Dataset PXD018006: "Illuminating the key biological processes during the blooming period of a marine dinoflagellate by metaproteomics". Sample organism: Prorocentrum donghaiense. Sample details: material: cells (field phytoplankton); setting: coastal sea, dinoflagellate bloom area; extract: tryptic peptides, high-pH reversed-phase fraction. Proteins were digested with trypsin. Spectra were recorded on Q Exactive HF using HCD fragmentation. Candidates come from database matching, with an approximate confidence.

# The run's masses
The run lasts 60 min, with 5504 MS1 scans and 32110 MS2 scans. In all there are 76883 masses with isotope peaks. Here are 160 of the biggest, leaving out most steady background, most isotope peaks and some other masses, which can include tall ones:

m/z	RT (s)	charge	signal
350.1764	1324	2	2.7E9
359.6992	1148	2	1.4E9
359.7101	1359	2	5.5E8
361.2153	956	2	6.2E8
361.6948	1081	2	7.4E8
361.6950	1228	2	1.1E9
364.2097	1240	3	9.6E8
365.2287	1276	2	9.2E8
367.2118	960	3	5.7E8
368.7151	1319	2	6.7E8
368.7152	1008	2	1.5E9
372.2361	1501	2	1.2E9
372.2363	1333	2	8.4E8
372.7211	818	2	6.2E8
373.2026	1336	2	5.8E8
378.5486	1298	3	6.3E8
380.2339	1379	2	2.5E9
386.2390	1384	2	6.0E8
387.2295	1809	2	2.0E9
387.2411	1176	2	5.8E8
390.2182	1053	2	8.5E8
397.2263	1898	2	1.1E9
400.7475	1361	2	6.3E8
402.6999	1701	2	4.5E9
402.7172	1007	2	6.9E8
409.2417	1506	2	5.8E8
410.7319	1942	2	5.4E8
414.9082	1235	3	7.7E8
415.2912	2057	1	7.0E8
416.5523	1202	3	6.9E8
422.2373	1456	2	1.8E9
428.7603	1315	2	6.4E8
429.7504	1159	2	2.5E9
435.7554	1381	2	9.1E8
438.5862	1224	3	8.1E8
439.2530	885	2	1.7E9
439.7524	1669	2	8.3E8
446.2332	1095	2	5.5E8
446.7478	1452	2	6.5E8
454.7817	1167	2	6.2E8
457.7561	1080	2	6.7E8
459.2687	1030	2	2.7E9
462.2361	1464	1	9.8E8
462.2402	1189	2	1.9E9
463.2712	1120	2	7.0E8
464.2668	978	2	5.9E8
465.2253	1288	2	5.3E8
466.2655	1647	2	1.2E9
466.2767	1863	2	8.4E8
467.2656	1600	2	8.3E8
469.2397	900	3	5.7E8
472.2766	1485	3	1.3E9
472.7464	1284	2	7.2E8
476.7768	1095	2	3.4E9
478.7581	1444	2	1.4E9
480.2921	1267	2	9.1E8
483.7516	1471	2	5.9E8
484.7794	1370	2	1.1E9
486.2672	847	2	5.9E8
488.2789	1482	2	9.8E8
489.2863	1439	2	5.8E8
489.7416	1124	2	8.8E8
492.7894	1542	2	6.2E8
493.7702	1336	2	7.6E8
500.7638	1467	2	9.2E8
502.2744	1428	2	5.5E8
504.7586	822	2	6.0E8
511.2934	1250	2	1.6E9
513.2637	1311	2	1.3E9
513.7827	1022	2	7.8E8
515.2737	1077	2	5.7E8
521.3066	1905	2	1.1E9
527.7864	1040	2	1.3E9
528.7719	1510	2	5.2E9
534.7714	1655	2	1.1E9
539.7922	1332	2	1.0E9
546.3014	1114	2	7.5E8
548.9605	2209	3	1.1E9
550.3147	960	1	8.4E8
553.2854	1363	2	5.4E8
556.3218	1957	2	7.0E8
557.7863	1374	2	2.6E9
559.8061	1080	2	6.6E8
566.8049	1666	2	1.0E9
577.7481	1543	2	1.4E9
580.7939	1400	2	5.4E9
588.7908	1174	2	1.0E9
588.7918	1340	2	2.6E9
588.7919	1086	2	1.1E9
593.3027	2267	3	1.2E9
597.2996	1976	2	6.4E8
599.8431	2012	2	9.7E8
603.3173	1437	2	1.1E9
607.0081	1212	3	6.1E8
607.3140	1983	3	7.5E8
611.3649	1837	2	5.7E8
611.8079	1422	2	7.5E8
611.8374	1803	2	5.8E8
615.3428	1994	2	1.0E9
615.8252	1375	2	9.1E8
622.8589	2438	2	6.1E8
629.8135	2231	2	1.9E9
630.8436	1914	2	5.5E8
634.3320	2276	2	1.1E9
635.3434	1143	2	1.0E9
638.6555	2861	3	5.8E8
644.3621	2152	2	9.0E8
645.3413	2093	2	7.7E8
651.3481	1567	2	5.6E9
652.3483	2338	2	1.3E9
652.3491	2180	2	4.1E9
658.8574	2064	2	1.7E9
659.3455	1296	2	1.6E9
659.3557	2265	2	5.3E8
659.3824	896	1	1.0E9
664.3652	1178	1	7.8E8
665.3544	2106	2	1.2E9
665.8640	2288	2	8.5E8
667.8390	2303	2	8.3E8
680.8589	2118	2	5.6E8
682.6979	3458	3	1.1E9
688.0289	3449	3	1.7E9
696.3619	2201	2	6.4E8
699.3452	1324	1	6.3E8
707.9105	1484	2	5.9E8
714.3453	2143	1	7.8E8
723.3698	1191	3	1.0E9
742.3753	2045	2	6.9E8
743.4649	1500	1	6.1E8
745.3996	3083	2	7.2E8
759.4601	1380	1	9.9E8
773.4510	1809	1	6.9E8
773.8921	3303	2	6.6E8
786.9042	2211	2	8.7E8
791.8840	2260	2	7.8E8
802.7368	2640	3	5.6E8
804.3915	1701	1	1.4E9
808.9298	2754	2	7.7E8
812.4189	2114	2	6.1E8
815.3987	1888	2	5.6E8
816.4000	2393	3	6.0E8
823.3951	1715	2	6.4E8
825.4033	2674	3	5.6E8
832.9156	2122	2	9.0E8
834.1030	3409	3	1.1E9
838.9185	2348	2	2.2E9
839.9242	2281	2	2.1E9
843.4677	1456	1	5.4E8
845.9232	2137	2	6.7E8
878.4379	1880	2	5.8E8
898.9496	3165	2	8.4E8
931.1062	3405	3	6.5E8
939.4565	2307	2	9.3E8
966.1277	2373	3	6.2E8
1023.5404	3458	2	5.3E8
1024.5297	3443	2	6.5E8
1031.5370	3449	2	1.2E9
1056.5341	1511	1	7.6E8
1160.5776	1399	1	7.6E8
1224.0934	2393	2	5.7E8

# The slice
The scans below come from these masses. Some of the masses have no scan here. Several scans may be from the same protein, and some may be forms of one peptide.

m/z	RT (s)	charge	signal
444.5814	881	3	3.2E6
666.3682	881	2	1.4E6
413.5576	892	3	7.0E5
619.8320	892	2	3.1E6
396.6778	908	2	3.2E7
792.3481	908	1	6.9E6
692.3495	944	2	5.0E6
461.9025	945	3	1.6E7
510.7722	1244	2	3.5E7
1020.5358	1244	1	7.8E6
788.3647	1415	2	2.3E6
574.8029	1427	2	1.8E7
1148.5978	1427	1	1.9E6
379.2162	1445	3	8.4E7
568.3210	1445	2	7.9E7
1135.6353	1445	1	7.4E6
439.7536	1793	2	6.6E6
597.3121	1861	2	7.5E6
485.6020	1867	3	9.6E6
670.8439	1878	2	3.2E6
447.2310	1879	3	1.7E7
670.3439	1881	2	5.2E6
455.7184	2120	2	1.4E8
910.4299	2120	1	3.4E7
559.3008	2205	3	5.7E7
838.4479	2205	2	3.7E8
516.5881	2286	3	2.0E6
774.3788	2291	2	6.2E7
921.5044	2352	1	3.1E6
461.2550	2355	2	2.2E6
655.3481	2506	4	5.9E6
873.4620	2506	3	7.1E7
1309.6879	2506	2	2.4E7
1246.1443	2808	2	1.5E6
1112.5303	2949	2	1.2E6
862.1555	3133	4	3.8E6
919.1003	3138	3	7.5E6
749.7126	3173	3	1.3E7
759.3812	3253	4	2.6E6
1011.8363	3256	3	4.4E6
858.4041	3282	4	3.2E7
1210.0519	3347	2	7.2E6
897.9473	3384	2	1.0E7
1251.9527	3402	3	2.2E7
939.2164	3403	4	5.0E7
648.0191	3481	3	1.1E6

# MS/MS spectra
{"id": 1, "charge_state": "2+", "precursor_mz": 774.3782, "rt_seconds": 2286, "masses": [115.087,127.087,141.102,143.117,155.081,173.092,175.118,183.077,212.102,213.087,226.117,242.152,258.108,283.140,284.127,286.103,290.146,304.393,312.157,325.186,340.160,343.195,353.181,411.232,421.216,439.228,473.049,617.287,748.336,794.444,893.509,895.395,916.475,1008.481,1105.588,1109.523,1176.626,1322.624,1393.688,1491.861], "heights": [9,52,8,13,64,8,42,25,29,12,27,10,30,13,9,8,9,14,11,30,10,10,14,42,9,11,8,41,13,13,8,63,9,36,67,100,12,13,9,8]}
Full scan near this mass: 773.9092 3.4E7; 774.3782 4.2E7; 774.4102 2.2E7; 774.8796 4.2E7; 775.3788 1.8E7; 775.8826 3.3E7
Assignment: GPAGGVTIFMPTEDR, probability 0.99
Fragment matches: 127.087 is a2, 155.081 is b2, 175.118 is y1, 226.117 is b3, 283.140 is b4, 290.146 is y2, 340.160 is b5, 411.232 is a6, 421.216 is b6-H2O, 439.228 is b6, 617.287 is y5, 748.336 is y6, 895.395 is y7, 1008.481 is y8, 1109.523 is y9, 1322.624 is y12, 1393.688 is y13

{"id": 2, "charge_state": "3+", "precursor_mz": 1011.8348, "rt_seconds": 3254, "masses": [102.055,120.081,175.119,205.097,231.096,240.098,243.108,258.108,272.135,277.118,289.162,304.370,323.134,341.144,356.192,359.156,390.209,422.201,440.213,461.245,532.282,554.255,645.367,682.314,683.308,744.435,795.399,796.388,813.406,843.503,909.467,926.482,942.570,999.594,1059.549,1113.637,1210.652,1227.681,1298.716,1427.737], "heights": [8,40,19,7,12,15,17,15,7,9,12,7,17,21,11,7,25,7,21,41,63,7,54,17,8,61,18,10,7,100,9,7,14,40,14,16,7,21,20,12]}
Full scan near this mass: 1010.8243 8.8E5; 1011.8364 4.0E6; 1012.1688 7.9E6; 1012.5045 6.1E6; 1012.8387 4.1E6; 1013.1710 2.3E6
Assignment: EQTVNQLLTEMDGFEANNGVVVLAATNR, probability 0.99
Fragment matches: 102.055 is a1, 120.081 is imm. F, 175.119 is y1, 205.097 is int. GF, 231.096 is int. TE, 240.098 is b2-H2O, 243.108 is int. NQ, 258.108 is b2, 272.135 is y2-NH3, 277.118 is int. FE, 289.162 is y2, 341.144 is b3-H2O, 356.192 is int. NQL, 359.156 is b3, 390.209 is y3, 440.213 is b4-H2O, 461.245 is y4, 532.282 is y5, 554.255 is b5-H2O, 645.367 is y6, 682.314 is b6-H2O, 744.435 is y7, 795.399 is b7-H2O, 796.388 is b7-NH3, 813.406 is b7, 843.503 is y8, 909.467 is b8-NH3, 942.570 is y9, 999.594 is y10, 1113.637 is y11, 1210.652 is y12-NH3, 1227.681 is y12, 1298.716 is y13

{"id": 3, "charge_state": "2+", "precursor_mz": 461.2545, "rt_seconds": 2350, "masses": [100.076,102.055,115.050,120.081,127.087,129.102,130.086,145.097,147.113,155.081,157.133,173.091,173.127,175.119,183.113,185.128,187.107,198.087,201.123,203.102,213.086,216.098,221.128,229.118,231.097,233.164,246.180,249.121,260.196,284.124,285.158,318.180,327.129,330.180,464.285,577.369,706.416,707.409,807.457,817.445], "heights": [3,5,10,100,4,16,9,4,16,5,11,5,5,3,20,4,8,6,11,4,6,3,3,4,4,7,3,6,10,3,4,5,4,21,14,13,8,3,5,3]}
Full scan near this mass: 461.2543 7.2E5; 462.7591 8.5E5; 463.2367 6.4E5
Assignment: [Carbamyl]-ATEIGFIK, probability 0.90
Fragment matches: 102.055 is imm. E, 115.050 is b1, 120.081 is imm. F, 129.102 is y1-H2O, 130.086 is y1-NH3, 147.113 is y1, 198.087 is b2-H2O, 203.102 is int. TE-CO, 213.086 is int. TE-H2O, 216.098 is b2, 231.097 is int. TE, 260.196 is y2, 318.180 is int. IGF, 327.129 is b3-H2O, 464.285 is y4, 577.369 is y5, 706.416 is y6, 807.457 is y7

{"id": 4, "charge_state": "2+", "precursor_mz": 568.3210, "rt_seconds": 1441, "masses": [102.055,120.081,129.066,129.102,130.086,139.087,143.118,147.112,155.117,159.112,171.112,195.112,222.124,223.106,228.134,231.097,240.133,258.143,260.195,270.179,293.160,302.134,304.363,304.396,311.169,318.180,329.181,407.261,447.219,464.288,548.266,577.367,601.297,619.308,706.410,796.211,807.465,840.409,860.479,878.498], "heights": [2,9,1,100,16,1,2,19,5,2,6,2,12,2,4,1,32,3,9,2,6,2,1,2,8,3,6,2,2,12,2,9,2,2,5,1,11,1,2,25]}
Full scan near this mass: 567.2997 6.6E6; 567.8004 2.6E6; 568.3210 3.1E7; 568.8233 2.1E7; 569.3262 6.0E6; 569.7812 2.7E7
Against scan 3, this peptide measures about 214.13 Da heavier. Shared peaks include that scan's y1, y2, y4, y5, y6 and y7. Shifted by that mass: that scan's b1 to 329.181 (b3 here).
Assignment: EKATEIGFIK, probability 0.99
Fragment matches: 102.055 is a1, 120.081 is imm. F, 129.102 is y1-H2O, 130.086 is y1-NH3, 143.118 is int. IG-CO, 147.112 is y1, 171.112 is int. IG, 231.097 is int. TE, 240.133 is b2-H2O, 258.143 is b2, 260.195 is y2, 302.134 is int. ATE, 311.169 is b3-H2O, 318.180 is int. IGF, 329.181 is b3, 407.261 is y3, 447.219 is int. EIGF, 464.288 is y4, 577.367 is y5, 706.410 is y6, 807.465 is y7, 860.479 is y8-H2O, 878.498 is y8

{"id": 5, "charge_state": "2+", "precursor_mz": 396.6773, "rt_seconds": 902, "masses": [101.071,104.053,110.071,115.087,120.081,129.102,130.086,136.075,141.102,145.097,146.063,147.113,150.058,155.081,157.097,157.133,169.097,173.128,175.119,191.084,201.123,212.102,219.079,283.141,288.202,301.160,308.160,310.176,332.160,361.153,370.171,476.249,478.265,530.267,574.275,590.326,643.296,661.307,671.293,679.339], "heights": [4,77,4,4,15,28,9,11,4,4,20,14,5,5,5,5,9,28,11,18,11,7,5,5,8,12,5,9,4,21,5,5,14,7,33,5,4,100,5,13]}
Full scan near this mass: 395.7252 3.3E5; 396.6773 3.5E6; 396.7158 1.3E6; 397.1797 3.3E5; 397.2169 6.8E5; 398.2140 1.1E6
Assignment: MSGRPGGM, probability 0.95
Fragment matches: 104.053 is imm. M, 150.058 is y1, 155.081 is int. PG, 191.084 is a2, 212.102 is int. PGG, 219.079 is b2, 301.160 is int. SGR, 361.153 is y4, 574.275 is y6, 643.296 is b7, 661.307 is y7

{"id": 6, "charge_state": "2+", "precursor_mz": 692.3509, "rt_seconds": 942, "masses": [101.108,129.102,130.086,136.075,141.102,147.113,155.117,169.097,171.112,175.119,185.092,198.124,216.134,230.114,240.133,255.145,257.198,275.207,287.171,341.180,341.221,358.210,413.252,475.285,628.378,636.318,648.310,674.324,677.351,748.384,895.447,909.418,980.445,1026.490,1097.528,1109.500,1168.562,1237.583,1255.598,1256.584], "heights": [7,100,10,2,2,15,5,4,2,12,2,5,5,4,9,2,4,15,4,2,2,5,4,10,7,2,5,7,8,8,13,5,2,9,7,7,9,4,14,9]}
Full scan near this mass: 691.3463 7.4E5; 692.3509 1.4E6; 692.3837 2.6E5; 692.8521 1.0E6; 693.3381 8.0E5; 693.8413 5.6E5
Assignment: KSAAMFASDAEKK, probability 0.99
Fragment matches: 101.108 is a1, 129.102 is y1-H2O, 130.086 is y1-NH3, 147.113 is y1, 198.124 is b2-H2O, 216.134 is b2, 230.114 is int. SAA, 257.198 is y2-H2O, 275.207 is y2, 287.171 is b3, 341.180 is b4-NH3, 358.210 is b4, 475.285 is y4, 636.318 is b6, 677.351 is y6, 748.384 is y7, 895.447 is y8, 909.418 is b9, 980.445 is b10, 1026.490 is y9, 1097.528 is y10, 1109.500 is b11, 1168.562 is y11, 1237.583 is b12, 1255.598 is y12

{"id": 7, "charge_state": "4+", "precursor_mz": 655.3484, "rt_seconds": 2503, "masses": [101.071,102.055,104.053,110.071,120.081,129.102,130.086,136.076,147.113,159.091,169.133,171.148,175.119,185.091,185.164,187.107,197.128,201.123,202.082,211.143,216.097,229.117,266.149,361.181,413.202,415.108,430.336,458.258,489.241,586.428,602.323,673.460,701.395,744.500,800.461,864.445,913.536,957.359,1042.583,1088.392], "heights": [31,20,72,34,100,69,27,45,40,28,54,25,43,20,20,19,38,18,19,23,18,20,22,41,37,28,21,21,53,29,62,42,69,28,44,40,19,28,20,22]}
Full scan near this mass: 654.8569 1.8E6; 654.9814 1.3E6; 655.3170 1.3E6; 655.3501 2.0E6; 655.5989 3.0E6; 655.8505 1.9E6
Assignment: KTEVFSTAVDSQPSVEIVVLQGER, probability 0.90
Fragment matches: 101.071 is imm. Q, 102.055 is imm. E, 120.081 is imm. F, 175.119 is y1, 361.181 is y3, 413.202 is int. PSVE, 458.258 is b4, 489.241 is y4, 602.323 is y5, 701.395 is y6, 800.461 is y7, 864.445 is b8, 913.536 is y8, 1042.583 is y9

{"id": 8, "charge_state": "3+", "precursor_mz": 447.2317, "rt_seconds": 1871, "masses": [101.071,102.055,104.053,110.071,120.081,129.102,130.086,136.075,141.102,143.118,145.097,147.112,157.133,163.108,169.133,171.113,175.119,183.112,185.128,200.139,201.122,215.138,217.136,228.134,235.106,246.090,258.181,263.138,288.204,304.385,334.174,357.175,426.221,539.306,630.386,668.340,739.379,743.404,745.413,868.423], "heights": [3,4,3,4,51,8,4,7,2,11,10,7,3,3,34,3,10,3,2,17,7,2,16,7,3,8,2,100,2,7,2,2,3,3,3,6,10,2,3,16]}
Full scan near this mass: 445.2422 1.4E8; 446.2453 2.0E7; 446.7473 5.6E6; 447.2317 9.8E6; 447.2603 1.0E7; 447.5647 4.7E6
Assignment: LMNLEAELHNR, probability 0.99
Fragment matches: 102.055 is imm. E, 104.053 is imm. M, 110.071 is imm. H, 175.119 is y1, 217.136 is a2, 426.221 is y3, 539.306 is y4, 668.340 is y5, 739.379 is y6, 868.423 is y7

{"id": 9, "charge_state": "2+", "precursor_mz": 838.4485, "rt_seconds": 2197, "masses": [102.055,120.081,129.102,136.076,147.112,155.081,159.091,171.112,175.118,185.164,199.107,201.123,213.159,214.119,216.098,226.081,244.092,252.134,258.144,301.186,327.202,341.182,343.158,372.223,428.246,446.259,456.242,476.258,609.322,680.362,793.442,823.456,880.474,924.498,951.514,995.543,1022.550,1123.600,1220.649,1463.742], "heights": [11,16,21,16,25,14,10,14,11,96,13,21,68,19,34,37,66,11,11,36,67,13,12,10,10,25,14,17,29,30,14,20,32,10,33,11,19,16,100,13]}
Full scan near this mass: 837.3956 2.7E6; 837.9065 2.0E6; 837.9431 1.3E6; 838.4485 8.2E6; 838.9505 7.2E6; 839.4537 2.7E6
Assignment: IVNEPTAASLAYGLEK, probability 0.99
Fragment matches: 102.055 is imm. E, 129.102 is y1-H2O, 136.076 is imm. Y, 147.112 is y1, 171.112 is int. GL, 185.164 is a2, 199.107 is int. PT, 201.123 is int. SL, 213.159 is b2, 214.119 is int. VN, 216.098 is int. NE-CO, 226.081 is int. NE-H2O, 244.092 is int. NE, 258.144 is y2-H2O, 327.202 is b3, 341.182 is int. PTAA, 343.158 is int. VNE, 428.246 is y4-H2O, 446.259 is y4, 456.242 is b4, 476.258 is y9 2+, 609.322 is y5, 680.362 is y6, 793.442 is y7, 880.474 is y8, 951.514 is y9, 1022.550 is y10, 1123.600 is y11, 1220.649 is y12, 1463.742 is y14

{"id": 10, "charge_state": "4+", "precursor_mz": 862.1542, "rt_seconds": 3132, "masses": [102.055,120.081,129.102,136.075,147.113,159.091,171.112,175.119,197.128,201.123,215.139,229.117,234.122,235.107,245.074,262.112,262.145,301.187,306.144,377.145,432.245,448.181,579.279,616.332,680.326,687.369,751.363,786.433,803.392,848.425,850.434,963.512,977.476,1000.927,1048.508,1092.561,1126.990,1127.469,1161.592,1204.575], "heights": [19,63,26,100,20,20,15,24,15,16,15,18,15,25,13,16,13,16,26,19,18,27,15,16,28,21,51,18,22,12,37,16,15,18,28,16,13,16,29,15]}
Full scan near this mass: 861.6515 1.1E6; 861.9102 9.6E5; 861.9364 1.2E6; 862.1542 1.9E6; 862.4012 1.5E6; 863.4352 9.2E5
Assignment: EDFGGPESAWHGHADPNLTYAVELVATM[Oxidation]GLDK selected as M+2, probability 0.85
Fragment matches: 102.055 is a1, 120.081 is imm. F, 129.102 is y1-H2O, 136.075 is imm. Y, 147.113 is y1, 159.091 is imm. W, 171.112 is int. AV, 197.128 is int. LT-H2O, 201.123 is int. VE-CO, 215.139 is int. LT, 229.117 is int. VE, 235.107 is int. YA, 245.074 is b2, 377.145 is int. DFGG, 432.245 is y4, 579.279 is y5, 616.332 is y6-CH4SO, 680.326 is y6, 687.369 is y7-CH4SO, 751.363 is y7, 786.433 is y8-CH4SO, 850.434 is y8, 963.512 is y9, 1000.927 is b19-H2O 2+, 1092.561 is y10, 1126.990 is b21 2+

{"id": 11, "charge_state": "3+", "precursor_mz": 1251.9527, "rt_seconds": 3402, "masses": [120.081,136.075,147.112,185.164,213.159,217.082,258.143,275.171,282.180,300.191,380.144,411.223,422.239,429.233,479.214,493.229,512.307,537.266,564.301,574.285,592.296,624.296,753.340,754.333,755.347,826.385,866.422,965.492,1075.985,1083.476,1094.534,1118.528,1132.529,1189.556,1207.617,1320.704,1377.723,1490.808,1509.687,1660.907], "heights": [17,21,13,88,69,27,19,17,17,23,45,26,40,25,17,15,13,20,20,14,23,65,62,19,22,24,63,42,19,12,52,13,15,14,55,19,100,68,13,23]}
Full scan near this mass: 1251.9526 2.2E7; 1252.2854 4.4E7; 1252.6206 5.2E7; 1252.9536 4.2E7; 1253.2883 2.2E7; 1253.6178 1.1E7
Assignment: VLSEYYASDKEHSAAEGAGQGIIGLLEVIESDFQK, probability 0.75
Fragment matches: 120.081 is imm. F, 136.075 is imm. Y, 147.112 is y1, 185.164 is a2, 213.159 is b2, 217.082 is int. SE, 258.143 is y2-NH3, 275.171 is y2, 282.180 is b3-H2O, 300.191 is b3, 380.144 is int. SEY, 411.223 is b4-H2O, 422.239 is y3, 429.233 is b4, 493.229 is int. LSEY, 537.266 is y4, 564.301 is a5, 574.285 is b5-H2O, 592.296 is b5, 624.296 is y5, 753.340 is y6, 866.422 is y7, 965.492 is y8, 1075.985 is b21 2+, 1094.534 is y9, 1132.529 is b22 2+, 1207.617 is y10, 1320.704 is y11, 1377.723 is y12, 1490.808 is y13, 1509.687 is b13, 1660.907 is y15

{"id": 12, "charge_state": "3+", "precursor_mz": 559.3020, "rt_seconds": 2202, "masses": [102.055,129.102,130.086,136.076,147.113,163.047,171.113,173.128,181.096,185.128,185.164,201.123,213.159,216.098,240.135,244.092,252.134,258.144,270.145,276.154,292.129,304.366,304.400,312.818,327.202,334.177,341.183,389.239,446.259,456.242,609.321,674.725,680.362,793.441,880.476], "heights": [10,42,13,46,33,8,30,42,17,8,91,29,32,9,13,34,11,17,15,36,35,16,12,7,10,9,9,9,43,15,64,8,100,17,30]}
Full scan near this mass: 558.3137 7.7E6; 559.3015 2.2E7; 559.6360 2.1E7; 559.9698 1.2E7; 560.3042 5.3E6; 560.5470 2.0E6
The same neutral mass as scan 9, at another charge and at about the same time. The peaks in common include that scan's b3, b4, y1, y4, y5, y6, y7 and y8.
Assignment: IVNEPTAASLAYGLEK, probability 0.99
Fragment matches: 102.055 is imm. E, 129.102 is y1-H2O, 130.086 is y1-NH3, 136.076 is imm. Y, 147.113 is y1, 171.113 is int. GL, 173.128 is int. SL-CO, 185.128 is int. LA, 185.164 is a2, 201.123 is int. SL, 213.159 is b2, 216.098 is int. NE-CO, 244.092 is int. NE, 252.134 is int. PTA-H2O, 258.144 is y2-H2O, 270.145 is int. PTA, 276.154 is y2, 292.129 is int. AYG, 327.202 is b3, 334.177 is int. YGL, 341.183 is int. PTAA, 389.239 is y3, 446.259 is y4, 456.242 is b4, 609.321 is y5, 680.362 is y6, 793.441 is y7, 880.476 is y8

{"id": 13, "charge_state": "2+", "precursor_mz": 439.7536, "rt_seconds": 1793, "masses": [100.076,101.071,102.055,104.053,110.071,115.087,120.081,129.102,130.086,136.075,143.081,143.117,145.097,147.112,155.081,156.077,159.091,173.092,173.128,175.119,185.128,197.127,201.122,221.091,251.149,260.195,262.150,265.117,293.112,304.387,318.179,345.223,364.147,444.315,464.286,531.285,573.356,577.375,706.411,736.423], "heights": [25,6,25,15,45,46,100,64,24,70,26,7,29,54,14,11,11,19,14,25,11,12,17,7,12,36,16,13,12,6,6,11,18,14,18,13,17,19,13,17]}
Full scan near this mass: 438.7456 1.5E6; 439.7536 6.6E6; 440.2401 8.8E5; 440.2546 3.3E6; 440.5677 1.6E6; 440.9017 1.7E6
Relative to scan 3, this peptide measures about 43.00 Da lighter. The peaks in common include that scan's y1, y2, y4, y5 and y6. Shifted by that mass: scan 3's b2 to 173.092.
Assignment: ATEIGFIK, probability 0.90
Fragment matches: 102.055 is imm. E, 120.081 is imm. F, 129.102 is y1-H2O, 130.086 is y1-NH3, 145.097 is a2, 147.112 is y1, 155.081 is b2-H2O, 173.092 is b2, 260.195 is y2, 318.179 is int. IGF, 464.286 is y4, 577.375 is y5, 706.411 is y6

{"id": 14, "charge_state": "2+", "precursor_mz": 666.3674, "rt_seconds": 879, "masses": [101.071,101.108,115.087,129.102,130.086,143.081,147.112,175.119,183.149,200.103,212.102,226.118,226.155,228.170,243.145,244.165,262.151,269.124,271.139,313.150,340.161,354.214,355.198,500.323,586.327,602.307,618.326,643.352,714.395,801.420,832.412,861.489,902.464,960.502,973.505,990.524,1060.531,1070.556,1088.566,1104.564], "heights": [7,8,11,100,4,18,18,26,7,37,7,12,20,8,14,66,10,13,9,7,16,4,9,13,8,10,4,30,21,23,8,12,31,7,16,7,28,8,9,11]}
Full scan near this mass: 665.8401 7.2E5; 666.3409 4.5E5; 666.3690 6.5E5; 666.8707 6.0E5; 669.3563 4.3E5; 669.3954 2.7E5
Assignment: KVNEFAE[Methyl]KQPK, probability 0.85
Fragment matches: 101.071 is imm. Q, 101.108 is a1, 129.102 is y1-H2O, 130.086 is y1-NH3, 147.112 is y1, 226.155 is y2-H2O, 228.170 is b2, 244.165 is y2, 354.214 is y3-H2O, 355.198 is y3-NH3, 500.323 is y4, 618.326 is b5, 832.412 is b7, 861.489 is y7, 960.502 is b8, 973.505 is y8-NH3, 990.524 is y8, 1070.556 is b9-H2O, 1088.566 is b9, 1104.564 is y9

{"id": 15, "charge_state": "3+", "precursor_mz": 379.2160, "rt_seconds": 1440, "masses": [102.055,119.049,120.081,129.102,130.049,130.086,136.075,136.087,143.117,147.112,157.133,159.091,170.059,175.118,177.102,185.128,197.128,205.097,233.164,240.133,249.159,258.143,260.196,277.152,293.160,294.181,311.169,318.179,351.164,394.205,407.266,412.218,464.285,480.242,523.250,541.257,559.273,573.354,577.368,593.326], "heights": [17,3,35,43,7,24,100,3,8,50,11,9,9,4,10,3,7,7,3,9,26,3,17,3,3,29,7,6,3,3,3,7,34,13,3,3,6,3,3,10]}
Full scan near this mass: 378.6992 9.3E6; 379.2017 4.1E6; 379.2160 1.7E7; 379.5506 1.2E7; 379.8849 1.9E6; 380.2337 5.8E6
The same neutral mass as scan 4, in a different charge state and at about the same time. Shared peaks include that scan's b2, y1, y2, y3, y4 and y5.
Assignment: EKATEIGFIK, probability 0.99
Fragment matches: 102.055 is a1, 120.081 is imm. F, 129.102 is y1-H2O, 130.086 is y1-NH3, 147.112 is y1, 240.133 is b2-H2O, 258.143 is b2, 260.196 is y2, 311.169 is b3-H2O, 318.179 is int. IGF, 407.266 is y3, 412.218 is b4-H2O, 464.285 is y4, 541.257 is b5-H2O, 559.273 is b5, 577.368 is y5

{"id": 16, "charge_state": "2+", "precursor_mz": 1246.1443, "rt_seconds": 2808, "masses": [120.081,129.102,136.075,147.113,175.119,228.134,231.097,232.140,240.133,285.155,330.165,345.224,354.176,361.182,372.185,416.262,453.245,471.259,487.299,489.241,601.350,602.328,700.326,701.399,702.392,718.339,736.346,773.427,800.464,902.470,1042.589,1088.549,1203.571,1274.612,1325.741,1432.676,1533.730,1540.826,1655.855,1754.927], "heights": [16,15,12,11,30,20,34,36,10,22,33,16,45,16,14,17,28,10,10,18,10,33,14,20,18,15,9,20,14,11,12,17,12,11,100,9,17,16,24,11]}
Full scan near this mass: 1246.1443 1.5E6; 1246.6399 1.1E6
Assignment: TEVFSTAVDSQPSVEIVVLQGER selected as M+1, probability 0.99
Fragment matches: 120.081 is imm. F, 175.119 is y1, 231.097 is b2, 330.165 is b3, 361.182 is y3, 489.241 is y4, 602.328 is y5, 701.399 is y6, 718.339 is b7-H2O, 736.346 is b7, 800.464 is y7, 1042.589 is y9, 1325.741 is y12, 1540.826 is y14, 1655.855 is y15, 1754.927 is y16

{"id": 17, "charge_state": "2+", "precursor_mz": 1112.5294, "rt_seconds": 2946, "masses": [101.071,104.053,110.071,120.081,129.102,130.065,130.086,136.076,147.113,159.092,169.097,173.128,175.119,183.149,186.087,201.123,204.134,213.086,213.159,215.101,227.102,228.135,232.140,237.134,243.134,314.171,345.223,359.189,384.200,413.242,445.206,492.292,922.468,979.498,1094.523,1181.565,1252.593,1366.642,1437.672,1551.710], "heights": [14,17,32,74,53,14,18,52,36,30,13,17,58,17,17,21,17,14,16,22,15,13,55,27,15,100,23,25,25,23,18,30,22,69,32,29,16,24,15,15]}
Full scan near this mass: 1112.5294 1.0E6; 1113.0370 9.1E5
Assignment: VDVVMQNANASN[Deamidated]GGPFEFLGR selected as M+1, probability 0.90
Fragment matches: 101.071 is imm. Q, 104.053 is imm. M, 120.081 is imm. F, 175.119 is y1, 186.087 is int. NA, 215.101 is b2, 232.140 is y2, 314.171 is b3, 345.223 is y3, 413.242 is b4, 492.292 is y4, 922.468 is y8, 979.498 is y9, 1094.523 is y10, 1181.565 is y11, 1252.593 is y12, 1366.642 is y13, 1437.672 is y14, 1551.710 is y15

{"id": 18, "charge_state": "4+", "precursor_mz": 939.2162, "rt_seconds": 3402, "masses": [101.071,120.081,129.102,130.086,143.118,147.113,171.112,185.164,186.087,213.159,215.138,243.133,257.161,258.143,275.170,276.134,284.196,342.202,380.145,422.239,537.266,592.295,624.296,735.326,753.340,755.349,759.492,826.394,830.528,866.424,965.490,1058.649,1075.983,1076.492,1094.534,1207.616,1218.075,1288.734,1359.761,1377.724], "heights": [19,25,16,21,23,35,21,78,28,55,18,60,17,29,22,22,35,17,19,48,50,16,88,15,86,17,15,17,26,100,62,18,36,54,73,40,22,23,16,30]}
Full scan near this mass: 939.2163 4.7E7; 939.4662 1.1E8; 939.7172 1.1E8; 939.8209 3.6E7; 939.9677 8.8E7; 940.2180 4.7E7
Assignment: VLSEYYASDKEHSAAEGAGQGIIGLLEVIESDFQK, probability 0.40
Fragment matches: 101.071 is imm. Q, 120.081 is imm. F, 129.102 is y1-H2O, 130.086 is y1-NH3, 143.118 is int. GI-CO, 147.113 is y1, 171.112 is int. GI, 185.164 is a2, 186.087 is int. GQ, 213.159 is b2, 215.138 is int. LE-CO, 243.133 is int. LE, 257.161 is y2-H2O, 258.143 is y2-NH3, 275.170 is y2, 276.134 is int. FQ, 284.196 is int. GII, 342.202 is int. LEV, 380.145 is int. SEY, 422.239 is y3, 537.266 is y4, 592.295 is b5, 624.296 is y5, 735.326 is y6-H2O, 753.340 is y6, 826.394 is b7, 866.424 is y7, 965.490 is y8, 1075.983 is b21 2+, 1076.492 is b21 2+ M+1, 1094.534 is y9, 1207.616 is y10, 1377.724 is y12

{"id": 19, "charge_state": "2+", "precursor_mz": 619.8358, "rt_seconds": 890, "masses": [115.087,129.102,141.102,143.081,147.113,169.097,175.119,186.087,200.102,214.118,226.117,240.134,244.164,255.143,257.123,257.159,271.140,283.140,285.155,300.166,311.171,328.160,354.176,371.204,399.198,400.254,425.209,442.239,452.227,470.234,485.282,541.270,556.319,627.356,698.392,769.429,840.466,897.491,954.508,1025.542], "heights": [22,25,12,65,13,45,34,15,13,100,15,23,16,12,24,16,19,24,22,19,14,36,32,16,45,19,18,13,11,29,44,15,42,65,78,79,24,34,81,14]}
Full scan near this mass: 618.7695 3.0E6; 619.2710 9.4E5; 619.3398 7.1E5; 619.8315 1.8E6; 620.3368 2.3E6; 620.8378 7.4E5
Assignment: QAGAAAAAAAAAAPR, probability 0.99
Fragment matches: 115.087 is int. AA-CO, 141.102 is int. AP-CO, 143.081 is int. AA, 169.097 is int. AP, 175.119 is y1, 200.102 is b2, 214.118 is int. AAA, 240.134 is int. AAP, 255.143 is y2-NH3, 257.123 is b3, 271.140 is int. AGAA, 285.155 is int. AAAA, 300.166 is a4, 311.171 is int. AAAP, 328.160 is b4, 371.204 is a5, 399.198 is b5, 442.239 is a6, 452.227 is b6-H2O, 470.234 is b6, 485.282 is y5, 541.270 is b7, 556.319 is y6, 627.356 is y7, 698.392 is y8, 769.429 is y9, 840.466 is y10

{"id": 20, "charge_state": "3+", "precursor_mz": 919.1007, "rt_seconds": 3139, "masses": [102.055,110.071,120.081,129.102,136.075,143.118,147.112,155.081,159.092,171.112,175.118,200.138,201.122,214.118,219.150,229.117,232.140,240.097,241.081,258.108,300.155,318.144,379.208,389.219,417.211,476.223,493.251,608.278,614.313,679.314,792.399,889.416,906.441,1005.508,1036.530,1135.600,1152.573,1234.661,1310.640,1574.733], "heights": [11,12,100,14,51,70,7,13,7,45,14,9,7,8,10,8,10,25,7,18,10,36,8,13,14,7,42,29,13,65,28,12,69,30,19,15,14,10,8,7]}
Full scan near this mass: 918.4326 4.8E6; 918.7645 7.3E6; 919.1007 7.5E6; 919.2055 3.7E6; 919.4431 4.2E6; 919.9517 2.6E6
Assignment: AVEQEEGGIHETYSAFVNLADNFGR selected as M+2, probability 0.98
Fragment matches: 102.055 is imm. E, 110.071 is imm. H, 120.081 is imm. F, 136.075 is imm. Y, 143.118 is a2, 171.112 is b2, 175.118 is y1, 201.122 is int. VE-CO, 214.118 is int. VN, 229.117 is int. VE, 232.140 is y2, 240.097 is int. EQ-H2O, 258.108 is int. EQ, 300.155 is b3, 379.208 is y3, 476.223 is y4-NH3, 493.251 is y4, 608.278 is y5, 679.314 is y6, 792.399 is y7, 889.416 is y8-NH3, 906.441 is y8, 1005.508 is y9, 1152.573 is y10, 1310.640 is y12

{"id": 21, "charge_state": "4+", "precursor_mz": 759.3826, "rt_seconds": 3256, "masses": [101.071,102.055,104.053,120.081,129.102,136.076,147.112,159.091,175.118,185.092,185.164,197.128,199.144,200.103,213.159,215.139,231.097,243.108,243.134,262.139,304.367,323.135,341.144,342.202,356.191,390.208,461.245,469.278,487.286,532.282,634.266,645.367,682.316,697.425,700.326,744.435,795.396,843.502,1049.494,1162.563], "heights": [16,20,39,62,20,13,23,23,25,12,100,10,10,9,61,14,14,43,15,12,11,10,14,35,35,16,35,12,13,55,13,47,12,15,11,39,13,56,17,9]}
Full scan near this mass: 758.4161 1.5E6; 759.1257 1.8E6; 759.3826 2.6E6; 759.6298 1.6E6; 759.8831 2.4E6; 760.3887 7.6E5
Assignment: EQTVNQLLTEMDGFEANNGVVVLAATNR selected as M+1, probability 0.75 or EQTVNQLLTEMDGFEANN[Deamidated]GVVVLAATNR, probability 0.10
The extra dalton could be deamidation or an isotope peak.
Fragment matches under the best match: 101.071 is imm. Q, 102.055 is a1, 104.053 is imm. M, 120.081 is imm. F, 175.118 is y1, 185.164 is int. VL-CO, 197.128 is int. LT-H2O, 199.144 is int. VV, 213.159 is int. VL, 215.139 is int. LT, 231.097 is int. TE, 243.108 is int. NQ, 341.144 is b3-H2O, 356.191 is int. NQL, 390.208 is y3, 461.245 is y4, 469.278 is int. NQLL, 532.282 is y5, 645.367 is y6, 682.316 is b6-H2O, 700.326 is b6, 744.435 is y7, 795.396 is b7-H2O, 843.502 is y8

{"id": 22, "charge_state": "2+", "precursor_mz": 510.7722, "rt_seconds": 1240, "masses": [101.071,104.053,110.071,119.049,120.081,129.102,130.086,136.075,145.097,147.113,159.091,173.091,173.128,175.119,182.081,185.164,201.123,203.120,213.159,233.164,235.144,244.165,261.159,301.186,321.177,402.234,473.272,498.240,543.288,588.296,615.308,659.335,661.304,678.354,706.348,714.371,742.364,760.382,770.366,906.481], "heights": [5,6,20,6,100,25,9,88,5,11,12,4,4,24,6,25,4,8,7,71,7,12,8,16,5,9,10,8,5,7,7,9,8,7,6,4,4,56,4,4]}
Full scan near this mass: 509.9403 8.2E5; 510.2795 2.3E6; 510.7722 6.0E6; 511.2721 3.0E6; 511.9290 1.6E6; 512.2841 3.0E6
Assignment: FITADATGPK, probability 0.99
Fragment matches: 120.081 is imm. F, 129.102 is y1-H2O, 130.086 is y1-NH3, 145.097 is int. TA-CO, 147.113 is y1, 173.091 is int. TA, 233.164 is a2, 244.165 is y2, 261.159 is b2, 301.186 is y3, 402.234 is y4, 473.272 is y5, 588.296 is y6, 659.335 is y7, 742.364 is y8-H2O, 760.382 is y8

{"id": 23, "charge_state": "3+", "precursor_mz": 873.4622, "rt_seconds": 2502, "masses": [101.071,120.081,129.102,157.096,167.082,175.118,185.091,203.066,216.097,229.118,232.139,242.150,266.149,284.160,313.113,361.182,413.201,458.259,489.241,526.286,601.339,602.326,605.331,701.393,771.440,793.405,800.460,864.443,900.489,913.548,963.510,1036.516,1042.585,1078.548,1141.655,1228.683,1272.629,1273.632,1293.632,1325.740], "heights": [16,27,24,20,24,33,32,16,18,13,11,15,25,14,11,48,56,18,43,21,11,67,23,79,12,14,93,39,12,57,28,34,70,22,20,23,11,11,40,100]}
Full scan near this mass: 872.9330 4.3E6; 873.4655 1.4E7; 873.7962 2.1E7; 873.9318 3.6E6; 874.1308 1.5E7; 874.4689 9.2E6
The same neutral mass as scan 7, at another charge and at about the same time. Shared peaks include that scan's y1, y3, y4, y5, y6, y7, y8 and y9.
Assignment: KTEVFSTAVDSQPSVEIVVLQGER, probability 0.99
Fragment matches: 101.071 is imm. Q, 120.081 is imm. F, 157.096 is int. PS-CO, 167.082 is int. PS-H2O, 175.118 is y1, 185.091 is int. PS, 203.066 is int. DS, 216.097 is int. SQ, 229.118 is int. EV, 242.150 is int. LQ, 266.149 is int. PSV-H2O, 284.160 is int. PSV, 361.182 is y3, 413.201 is int. PSVE, 458.259 is b4, 489.241 is y4, 526.286 is int. PSVEI, 602.326 is y5, 605.331 is b5, 701.393 is y6, 793.405 is b7, 800.460 is y7, 864.443 is b8, 913.548 is y8, 963.510 is b9, 1042.585 is y9, 1078.548 is b10, 1141.655 is y10, 1228.683 is y11, 1293.632 is b12, 1325.740 is y12

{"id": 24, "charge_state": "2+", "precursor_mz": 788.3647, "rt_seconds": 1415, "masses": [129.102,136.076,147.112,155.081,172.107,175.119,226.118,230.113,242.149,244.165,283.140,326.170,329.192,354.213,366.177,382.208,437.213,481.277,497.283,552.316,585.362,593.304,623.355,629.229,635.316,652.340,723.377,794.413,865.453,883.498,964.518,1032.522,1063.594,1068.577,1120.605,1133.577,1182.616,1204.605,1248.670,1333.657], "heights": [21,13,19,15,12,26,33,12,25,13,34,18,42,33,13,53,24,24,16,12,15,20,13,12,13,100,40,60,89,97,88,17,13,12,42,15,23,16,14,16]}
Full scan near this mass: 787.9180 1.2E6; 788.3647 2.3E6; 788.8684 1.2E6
Assignment: DMM[Oxidation]GGGGAPPVSQSLR, probability 0.70 or DM[Oxidation]MGGGGAPPVSQSLR, probability 0.15
The site of the modification is ambiguous.
Fragment matches under the best match: 175.119 is y1, 497.283 is y10-H2O 2+, 883.498 is y8, 1068.577 is y11, 1182.616 is y13

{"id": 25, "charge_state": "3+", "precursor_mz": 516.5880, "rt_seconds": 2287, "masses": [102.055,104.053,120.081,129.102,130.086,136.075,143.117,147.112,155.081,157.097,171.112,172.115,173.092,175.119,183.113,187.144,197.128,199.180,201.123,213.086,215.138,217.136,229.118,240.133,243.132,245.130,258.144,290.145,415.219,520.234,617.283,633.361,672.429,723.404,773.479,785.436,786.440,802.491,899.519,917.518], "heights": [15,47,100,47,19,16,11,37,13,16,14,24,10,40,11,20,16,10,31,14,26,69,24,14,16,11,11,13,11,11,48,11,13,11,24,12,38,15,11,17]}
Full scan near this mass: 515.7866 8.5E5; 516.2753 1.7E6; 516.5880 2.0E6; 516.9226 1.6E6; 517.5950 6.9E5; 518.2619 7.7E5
Same neutral mass as scan 1, in a different charge state and at about the same time. Shared peaks include that scan's b2, y1, y2 and y5.
Assignment: GPAGGVTIFMPTEDR, probability 0.90
Fragment matches: 102.055 is imm. E, 104.053 is imm. M, 120.081 is imm. F, 155.081 is b2, 175.119 is y1, 240.133 is int. GVT-H2O, 258.144 is int. GVT, 290.145 is y2, 520.234 is y4, 617.283 is y5

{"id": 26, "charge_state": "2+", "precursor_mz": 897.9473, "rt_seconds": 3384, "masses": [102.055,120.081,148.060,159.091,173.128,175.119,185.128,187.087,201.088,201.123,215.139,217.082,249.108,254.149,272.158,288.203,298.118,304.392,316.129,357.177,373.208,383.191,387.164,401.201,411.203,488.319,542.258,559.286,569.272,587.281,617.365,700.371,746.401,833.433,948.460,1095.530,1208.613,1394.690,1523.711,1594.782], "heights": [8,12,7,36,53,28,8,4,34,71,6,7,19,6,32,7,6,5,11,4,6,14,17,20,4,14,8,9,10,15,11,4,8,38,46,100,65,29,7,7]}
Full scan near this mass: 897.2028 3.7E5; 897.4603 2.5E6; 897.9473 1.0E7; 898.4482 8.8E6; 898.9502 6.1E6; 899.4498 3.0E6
Assignment: no peptide assigned

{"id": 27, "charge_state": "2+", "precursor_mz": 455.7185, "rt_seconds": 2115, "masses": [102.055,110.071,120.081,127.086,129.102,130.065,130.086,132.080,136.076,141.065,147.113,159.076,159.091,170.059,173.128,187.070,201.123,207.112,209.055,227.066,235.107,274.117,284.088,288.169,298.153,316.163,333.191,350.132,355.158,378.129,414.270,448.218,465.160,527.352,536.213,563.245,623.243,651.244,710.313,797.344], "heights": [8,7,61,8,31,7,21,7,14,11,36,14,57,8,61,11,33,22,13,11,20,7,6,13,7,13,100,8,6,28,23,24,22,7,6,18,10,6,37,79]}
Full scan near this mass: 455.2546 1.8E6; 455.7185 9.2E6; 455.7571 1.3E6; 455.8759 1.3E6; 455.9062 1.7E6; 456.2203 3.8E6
Assignment: ISFDDWK, probability 0.99
Fragment matches: 120.081 is imm. F, 129.102 is y1-H2O, 130.086 is y1-NH3, 147.113 is y1, 159.091 is imm. W, 173.128 is a2, 201.123 is b2, 207.112 is int. SF-CO, 235.107 is int. SF, 316.163 is y2-NH3, 333.191 is y2, 350.132 is int. SFD, 378.129 is int. FDD, 448.218 is y3, 465.160 is int. SFDD, 563.245 is y4, 710.313 is y5, 797.344 is y6

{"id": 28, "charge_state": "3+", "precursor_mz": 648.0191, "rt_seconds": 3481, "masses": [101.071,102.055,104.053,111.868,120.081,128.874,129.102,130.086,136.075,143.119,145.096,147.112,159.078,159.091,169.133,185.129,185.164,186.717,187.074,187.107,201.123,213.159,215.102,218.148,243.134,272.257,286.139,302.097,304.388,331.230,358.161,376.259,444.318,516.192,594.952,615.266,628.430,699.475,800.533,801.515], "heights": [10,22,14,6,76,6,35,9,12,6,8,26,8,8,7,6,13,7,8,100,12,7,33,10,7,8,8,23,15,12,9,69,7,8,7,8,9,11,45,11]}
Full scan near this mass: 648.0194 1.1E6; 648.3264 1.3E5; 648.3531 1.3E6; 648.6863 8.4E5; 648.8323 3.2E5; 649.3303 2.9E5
Assignment: DVDDAVLEDAVTALALLAK, probability 0.99
Fragment matches: 102.055 is imm. E, 129.102 is y1-H2O, 130.086 is y1-NH3, 147.112 is y1, 185.129 is int. AL, 185.164 is int. VL-CO, 187.107 is a2, 201.123 is y2-NH3, 213.159 is int. VL, 215.102 is b2, 218.148 is y2, 243.134 is int. LE, 286.139 is int. DAV, 302.097 is int. DDA, 331.230 is y3, 358.161 is int. LED, 444.318 is y4, 516.192 is b5, 615.266 is b6, 628.430 is y6, 699.475 is y7, 800.533 is y8

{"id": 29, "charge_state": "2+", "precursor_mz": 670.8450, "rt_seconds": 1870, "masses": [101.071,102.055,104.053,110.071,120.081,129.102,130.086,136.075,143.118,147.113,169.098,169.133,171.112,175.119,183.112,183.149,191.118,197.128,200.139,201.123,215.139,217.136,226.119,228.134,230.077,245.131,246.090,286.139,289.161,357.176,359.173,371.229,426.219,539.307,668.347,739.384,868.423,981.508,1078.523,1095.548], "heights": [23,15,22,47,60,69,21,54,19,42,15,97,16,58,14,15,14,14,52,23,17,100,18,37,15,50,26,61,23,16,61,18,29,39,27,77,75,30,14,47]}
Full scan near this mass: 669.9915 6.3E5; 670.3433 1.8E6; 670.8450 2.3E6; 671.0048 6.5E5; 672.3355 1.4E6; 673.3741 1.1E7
Assignment: LMNLEAELHNR selected as M+1, probability 0.99
Fragment matches: 102.055 is imm. E, 104.053 is imm. M, 110.071 is imm. H, 175.119 is y1, 200.139 is int. NL-CO, 217.136 is a2, 228.134 is int. NL, 245.131 is b2, 246.090 is int. MN, 289.161 is y2, 357.176 is int. NLE, 359.173 is b3, 426.219 is y3, 539.307 is y4, 668.347 is y5, 739.384 is y6, 868.423 is y7, 981.508 is y8, 1078.523 is y9-NH3, 1095.548 is y9

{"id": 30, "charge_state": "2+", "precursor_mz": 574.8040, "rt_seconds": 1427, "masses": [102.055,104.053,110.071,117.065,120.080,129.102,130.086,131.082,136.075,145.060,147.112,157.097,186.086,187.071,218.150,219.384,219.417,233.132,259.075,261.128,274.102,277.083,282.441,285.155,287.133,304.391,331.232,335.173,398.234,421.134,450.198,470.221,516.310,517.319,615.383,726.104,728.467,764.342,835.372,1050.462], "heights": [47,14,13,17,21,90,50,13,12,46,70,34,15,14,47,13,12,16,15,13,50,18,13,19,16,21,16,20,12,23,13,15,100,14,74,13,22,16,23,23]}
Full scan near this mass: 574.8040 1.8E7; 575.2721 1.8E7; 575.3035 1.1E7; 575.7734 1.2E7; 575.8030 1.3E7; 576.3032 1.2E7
Assignment: SGEM[Oxidation]LVGQIAK, probability 0.99
Fragment matches: 102.055 is imm. E, 104.053 is imm. M, 117.065 is a2, 129.102 is y1-H2O, 130.086 is y1-NH3, 145.060 is b2, 147.112 is y1, 157.097 is int. VG, 186.086 is int. GQ, 187.071 is int. GE, 218.150 is y2, 233.132 is int. M[Oxidation]L-CO, 259.075 is int. EM[Oxidation]-H2O, 261.128 is int. M[Oxidation]L, 274.102 is b3, 277.083 is int. EM[Oxidation], 285.155 is int. VGQ, 331.232 is y3, 421.134 is b4, 470.221 is b5-CH4SO, 516.310 is y5, 615.383 is y6, 728.467 is y7

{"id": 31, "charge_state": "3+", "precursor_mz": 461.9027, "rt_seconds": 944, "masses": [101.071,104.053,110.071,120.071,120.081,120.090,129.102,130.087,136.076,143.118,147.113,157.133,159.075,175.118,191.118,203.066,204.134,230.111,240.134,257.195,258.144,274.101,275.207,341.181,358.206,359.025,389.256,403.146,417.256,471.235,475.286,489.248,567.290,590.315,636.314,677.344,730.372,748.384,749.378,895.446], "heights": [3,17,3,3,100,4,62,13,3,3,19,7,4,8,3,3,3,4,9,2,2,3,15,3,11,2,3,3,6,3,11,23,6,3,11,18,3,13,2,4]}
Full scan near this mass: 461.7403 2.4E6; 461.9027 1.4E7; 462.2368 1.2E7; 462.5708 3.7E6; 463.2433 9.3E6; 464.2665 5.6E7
Same neutral mass as scan 6, at another charge and at about the same time. The peaks in common include that scan's b4, b6, y1, y2, y4, y6, y7 and y8.
Assignment: KSAAMFASDAEKK, probability 0.99
Fragment matches: 104.053 is imm. M, 120.081 is imm. F, 129.102 is y1-H2O, 130.087 is y1-NH3, 147.113 is y1, 159.075 is int. SA, 203.066 is int. SD, 230.111 is int. SAA, 240.134 is int. EK-H2O, 257.195 is y2-H2O, 258.144 is int. EK, 274.101 is int. ASD, 275.207 is y2, 341.181 is b4-NH3, 358.206 is b4, 403.146 is int. SDAE, 471.235 is b5-H2O, 475.286 is y4, 489.248 is b5, 590.315 is y5, 636.314 is b6, 677.344 is y6, 730.372 is y7-H2O, 748.384 is y7, 895.446 is y8

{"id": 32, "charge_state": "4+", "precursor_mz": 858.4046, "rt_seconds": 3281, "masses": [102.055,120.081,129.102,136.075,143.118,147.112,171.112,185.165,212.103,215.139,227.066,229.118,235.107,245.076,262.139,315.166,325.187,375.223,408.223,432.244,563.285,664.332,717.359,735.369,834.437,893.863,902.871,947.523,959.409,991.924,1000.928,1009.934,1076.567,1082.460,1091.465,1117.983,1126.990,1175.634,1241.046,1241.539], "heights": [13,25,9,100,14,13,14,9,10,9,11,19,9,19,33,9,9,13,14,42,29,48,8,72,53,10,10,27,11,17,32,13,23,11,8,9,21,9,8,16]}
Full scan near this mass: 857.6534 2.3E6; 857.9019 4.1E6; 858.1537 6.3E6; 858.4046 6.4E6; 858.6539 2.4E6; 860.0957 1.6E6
Assignment: EDFGGPESAWHGHADPNLTYAVELVATMGLDK selected as M+3, probability 0.99
Fragment matches: 102.055 is a1, 120.081 is imm. F, 129.102 is y1-H2O, 136.075 is imm. Y, 143.118 is int. AV-CO, 147.112 is y1, 171.112 is int. AV, 212.103 is int. PN, 215.139 is int. LT, 227.066 is b2-H2O, 229.118 is int. VE, 235.107 is int. YA, 245.076 is b2, 262.139 is y2, 325.187 is int. PNL, 375.223 is y3, 432.244 is y4, 563.285 is y5, 664.332 is y6, 717.359 is y7-H2O, 735.369 is y7, 834.437 is y8, 893.863 is b17-H2O 2+, 902.871 is b17 2+, 947.523 is y9, 959.409 is b18 2+, 1000.928 is b19-H2O 2+, 1009.934 is b19 2+, 1076.567 is y10, 1082.460 is b20-H2O 2+, 1091.465 is b20 2+, 1117.983 is b21-H2O 2+, 1126.990 is b21 2+, 1175.634 is y11, 1241.046 is b23 2+, 1241.539 is b23 2+ M+1

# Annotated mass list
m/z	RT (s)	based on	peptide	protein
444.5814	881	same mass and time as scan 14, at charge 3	KVNEFAE[Methyl]KQPK	Clp R domain-containing protein (A0ABN9WQP3)
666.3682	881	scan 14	KVNEFAE[Methyl]KQPK	Clp R domain-containing protein (A0ABN9WQP3)
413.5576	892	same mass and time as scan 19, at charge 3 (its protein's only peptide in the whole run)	QAGAAAAAAAAAAPR	Uncharacterized protein (A0ABN9T748) (rests on one peptide)
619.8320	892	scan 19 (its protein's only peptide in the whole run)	QAGAAAAAAAAAAPR	Uncharacterized protein (A0ABN9T748) (rests on one peptide)
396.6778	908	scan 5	MSGRPGGM	Ubiquitin-like domain-containing protein (A0ABN9VGQ4)
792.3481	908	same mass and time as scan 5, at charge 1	MSGRPGGM	Ubiquitin-like domain-containing protein (A0ABN9VGQ4)
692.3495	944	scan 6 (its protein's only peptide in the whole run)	KSAAMFASDAEKK	60S ribosomal protein L6 (A0ABN9X559) (rests on one peptide)
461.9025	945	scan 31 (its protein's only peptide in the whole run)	KSAAMFASDAEKK	60S ribosomal protein L6 (A0ABN9X559) (rests on one peptide)
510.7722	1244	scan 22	FITADATGPK	Uncharacterized protein (A0ABN9UVS5)
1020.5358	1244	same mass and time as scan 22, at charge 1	FITADATGPK	Uncharacterized protein (A0ABN9UVS5)
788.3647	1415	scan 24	DMM[Oxidation]GGGGAPPVSQSLR (site uncertain)	AAA+ ATPase domain-containing protein (A0ABN9UTA5)
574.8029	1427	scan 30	SGEM[Oxidation]LVGQIAK	Uncharacterized protein (A0ABN9UVS5)
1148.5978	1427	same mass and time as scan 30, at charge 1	SGEM[Oxidation]LVGQIAK	Uncharacterized protein (A0ABN9UVS5)
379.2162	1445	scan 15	EKATEIGFIK	Ubiquitin-like domain-containing protein (A0ABN9VGQ4)
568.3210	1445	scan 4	EKATEIGFIK	Ubiquitin-like domain-containing protein (A0ABN9VGQ4)
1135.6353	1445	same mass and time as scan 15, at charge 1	EKATEIGFIK	Ubiquitin-like domain-containing protein (A0ABN9VGQ4)
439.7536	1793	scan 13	ATEIGFIK	Ubiquitin-like domain-containing protein (A0ABN9VGQ4)
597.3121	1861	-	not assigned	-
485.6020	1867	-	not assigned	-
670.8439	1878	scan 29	LMNLEAELHNR selected as M+1	Clp R domain-containing protein (A0ABN9WQP3)
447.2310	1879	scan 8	LMNLEAELHNR	Clp R domain-containing protein (A0ABN9WQP3)
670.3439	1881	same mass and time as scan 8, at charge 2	LMNLEAELHNR	Clp R domain-containing protein (A0ABN9WQP3)
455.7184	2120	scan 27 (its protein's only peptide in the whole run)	ISFDDWK	Sugar phosphate transporter domain-containing protein (A0ABN9WXN4) (rests on one peptide)
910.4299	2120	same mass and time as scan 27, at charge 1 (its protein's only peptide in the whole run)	ISFDDWK	Sugar phosphate transporter domain-containing protein (A0ABN9WXN4) (rests on one peptide)
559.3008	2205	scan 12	IVNEPTAASLAYGLEK	Uncharacterized protein (A0ABN9UVS5)
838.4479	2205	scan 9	IVNEPTAASLAYGLEK	Uncharacterized protein (A0ABN9UVS5)
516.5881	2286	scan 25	GPAGGVTIFMPTEDR	AAA+ ATPase domain-containing protein (A0ABN9UTA5)
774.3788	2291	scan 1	GPAGGVTIFMPTEDR	AAA+ ATPase domain-containing protein (A0ABN9UTA5)
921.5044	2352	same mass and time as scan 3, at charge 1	[Carbamyl]-ATEIGFIK	Ubiquitin-like domain-containing protein (A0ABN9VGQ4)
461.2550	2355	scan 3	[Carbamyl]-ATEIGFIK	Ubiquitin-like domain-containing protein (A0ABN9VGQ4)
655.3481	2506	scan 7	KTEVFSTAVDSQPSVEIVVLQGER	Uncharacterized protein (A0ABN9UVS5)
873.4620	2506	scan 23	KTEVFSTAVDSQPSVEIVVLQGER	Uncharacterized protein (A0ABN9UVS5)
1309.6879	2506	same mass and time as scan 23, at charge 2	KTEVFSTAVDSQPSVEIVVLQGER	Uncharacterized protein (A0ABN9UVS5)
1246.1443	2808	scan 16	TEVFSTAVDSQPSVEIVVLQGER selected as M+1	Uncharacterized protein (A0ABN9UVS5)
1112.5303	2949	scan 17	VDVVMQNANASN[Deamidated]GGPFEFLGR selected as M+1	AAA+ ATPase domain-containing protein (A0ABN9UTA5)
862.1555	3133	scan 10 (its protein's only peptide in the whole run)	EDFGGPESAWHGHADPNLTYAVELVATM[Oxidation]GLDK selected as M+2	PABC domain-containing protein (A0ABN9U2D2) (rests on one peptide)
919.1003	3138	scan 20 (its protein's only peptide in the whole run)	AVEQEEGGIHETYSAFVNLADNFGR selected as M+2	Tetratricopeptide repeat protein (A0ABN9V7T8) (rests on one peptide)
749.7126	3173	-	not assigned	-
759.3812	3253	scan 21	EQTVNQLLTEMDGFEANNGVVVLAATNR selected as M+1 (uncertain)	AAA+ ATPase domain-containing protein (A0ABN9UTA5)
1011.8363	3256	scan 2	EQTVNQLLTEMDGFEANNGVVVLAATNR	AAA+ ATPase domain-containing protein (A0ABN9UTA5)
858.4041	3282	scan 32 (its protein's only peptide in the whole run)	EDFGGPESAWHGHADPNLTYAVELVATMGLDK selected as M+3	PABC domain-containing protein (A0ABN9U2D2) (rests on one peptide)
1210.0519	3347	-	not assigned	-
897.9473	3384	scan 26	not assigned	-
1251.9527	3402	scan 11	VLSEYYASDKEHSAAEGAGQGIIGLLEVIESDFQK (uncertain)	-
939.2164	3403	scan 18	VLSEYYASDKEHSAAEGAGQGIIGLLEVIESDFQK (only a guess)	-
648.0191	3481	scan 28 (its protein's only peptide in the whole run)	DVDDAVLEDAVTALALLAK	Armadillo repeat-containing protein 8 (A0ABN9TDA3) (rests on one peptide)

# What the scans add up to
- Scans 1, 2, 17, 21, 24 and 25: 4 peptides of AAA+ ATPase domain-containing protein (PCOR1329_LOCUS51379, A0ABN9UTA5, Prorocentrum cordatum). These scans cover residues 44-64, 237-264, 405-419 and 500-515 of its 569 residues.
- Scans 3, 4, 5, 13 and 15: 3 peptides of Ubiquitin-like domain-containing protein (PCOR1329_LOCUS57875, A0ABN9VGQ4, Prorocentrum cordatum). These scans cover residues 135-142 and 159-168 of its 170 residues.
- Scans 7, 9, 12, 16, 22, 23 and 30: 5 peptides of Uncharacterized protein (PCOR1329_LOCUS51729, A0ABN9UVS5, Prorocentrum cordatum). These scans cover residues 673-683, 795-810, 907-916 and 1045-1068 of its 1159 residues.
- Scans 8, 14 and 29: 2 peptides of Clp R domain-containing protein (PCOR1329_LOCUS69679, A0ABN9WQP3, Prorocentrum cordatum). These scans cover residues 23-33 and 520-530 of its 855 residues.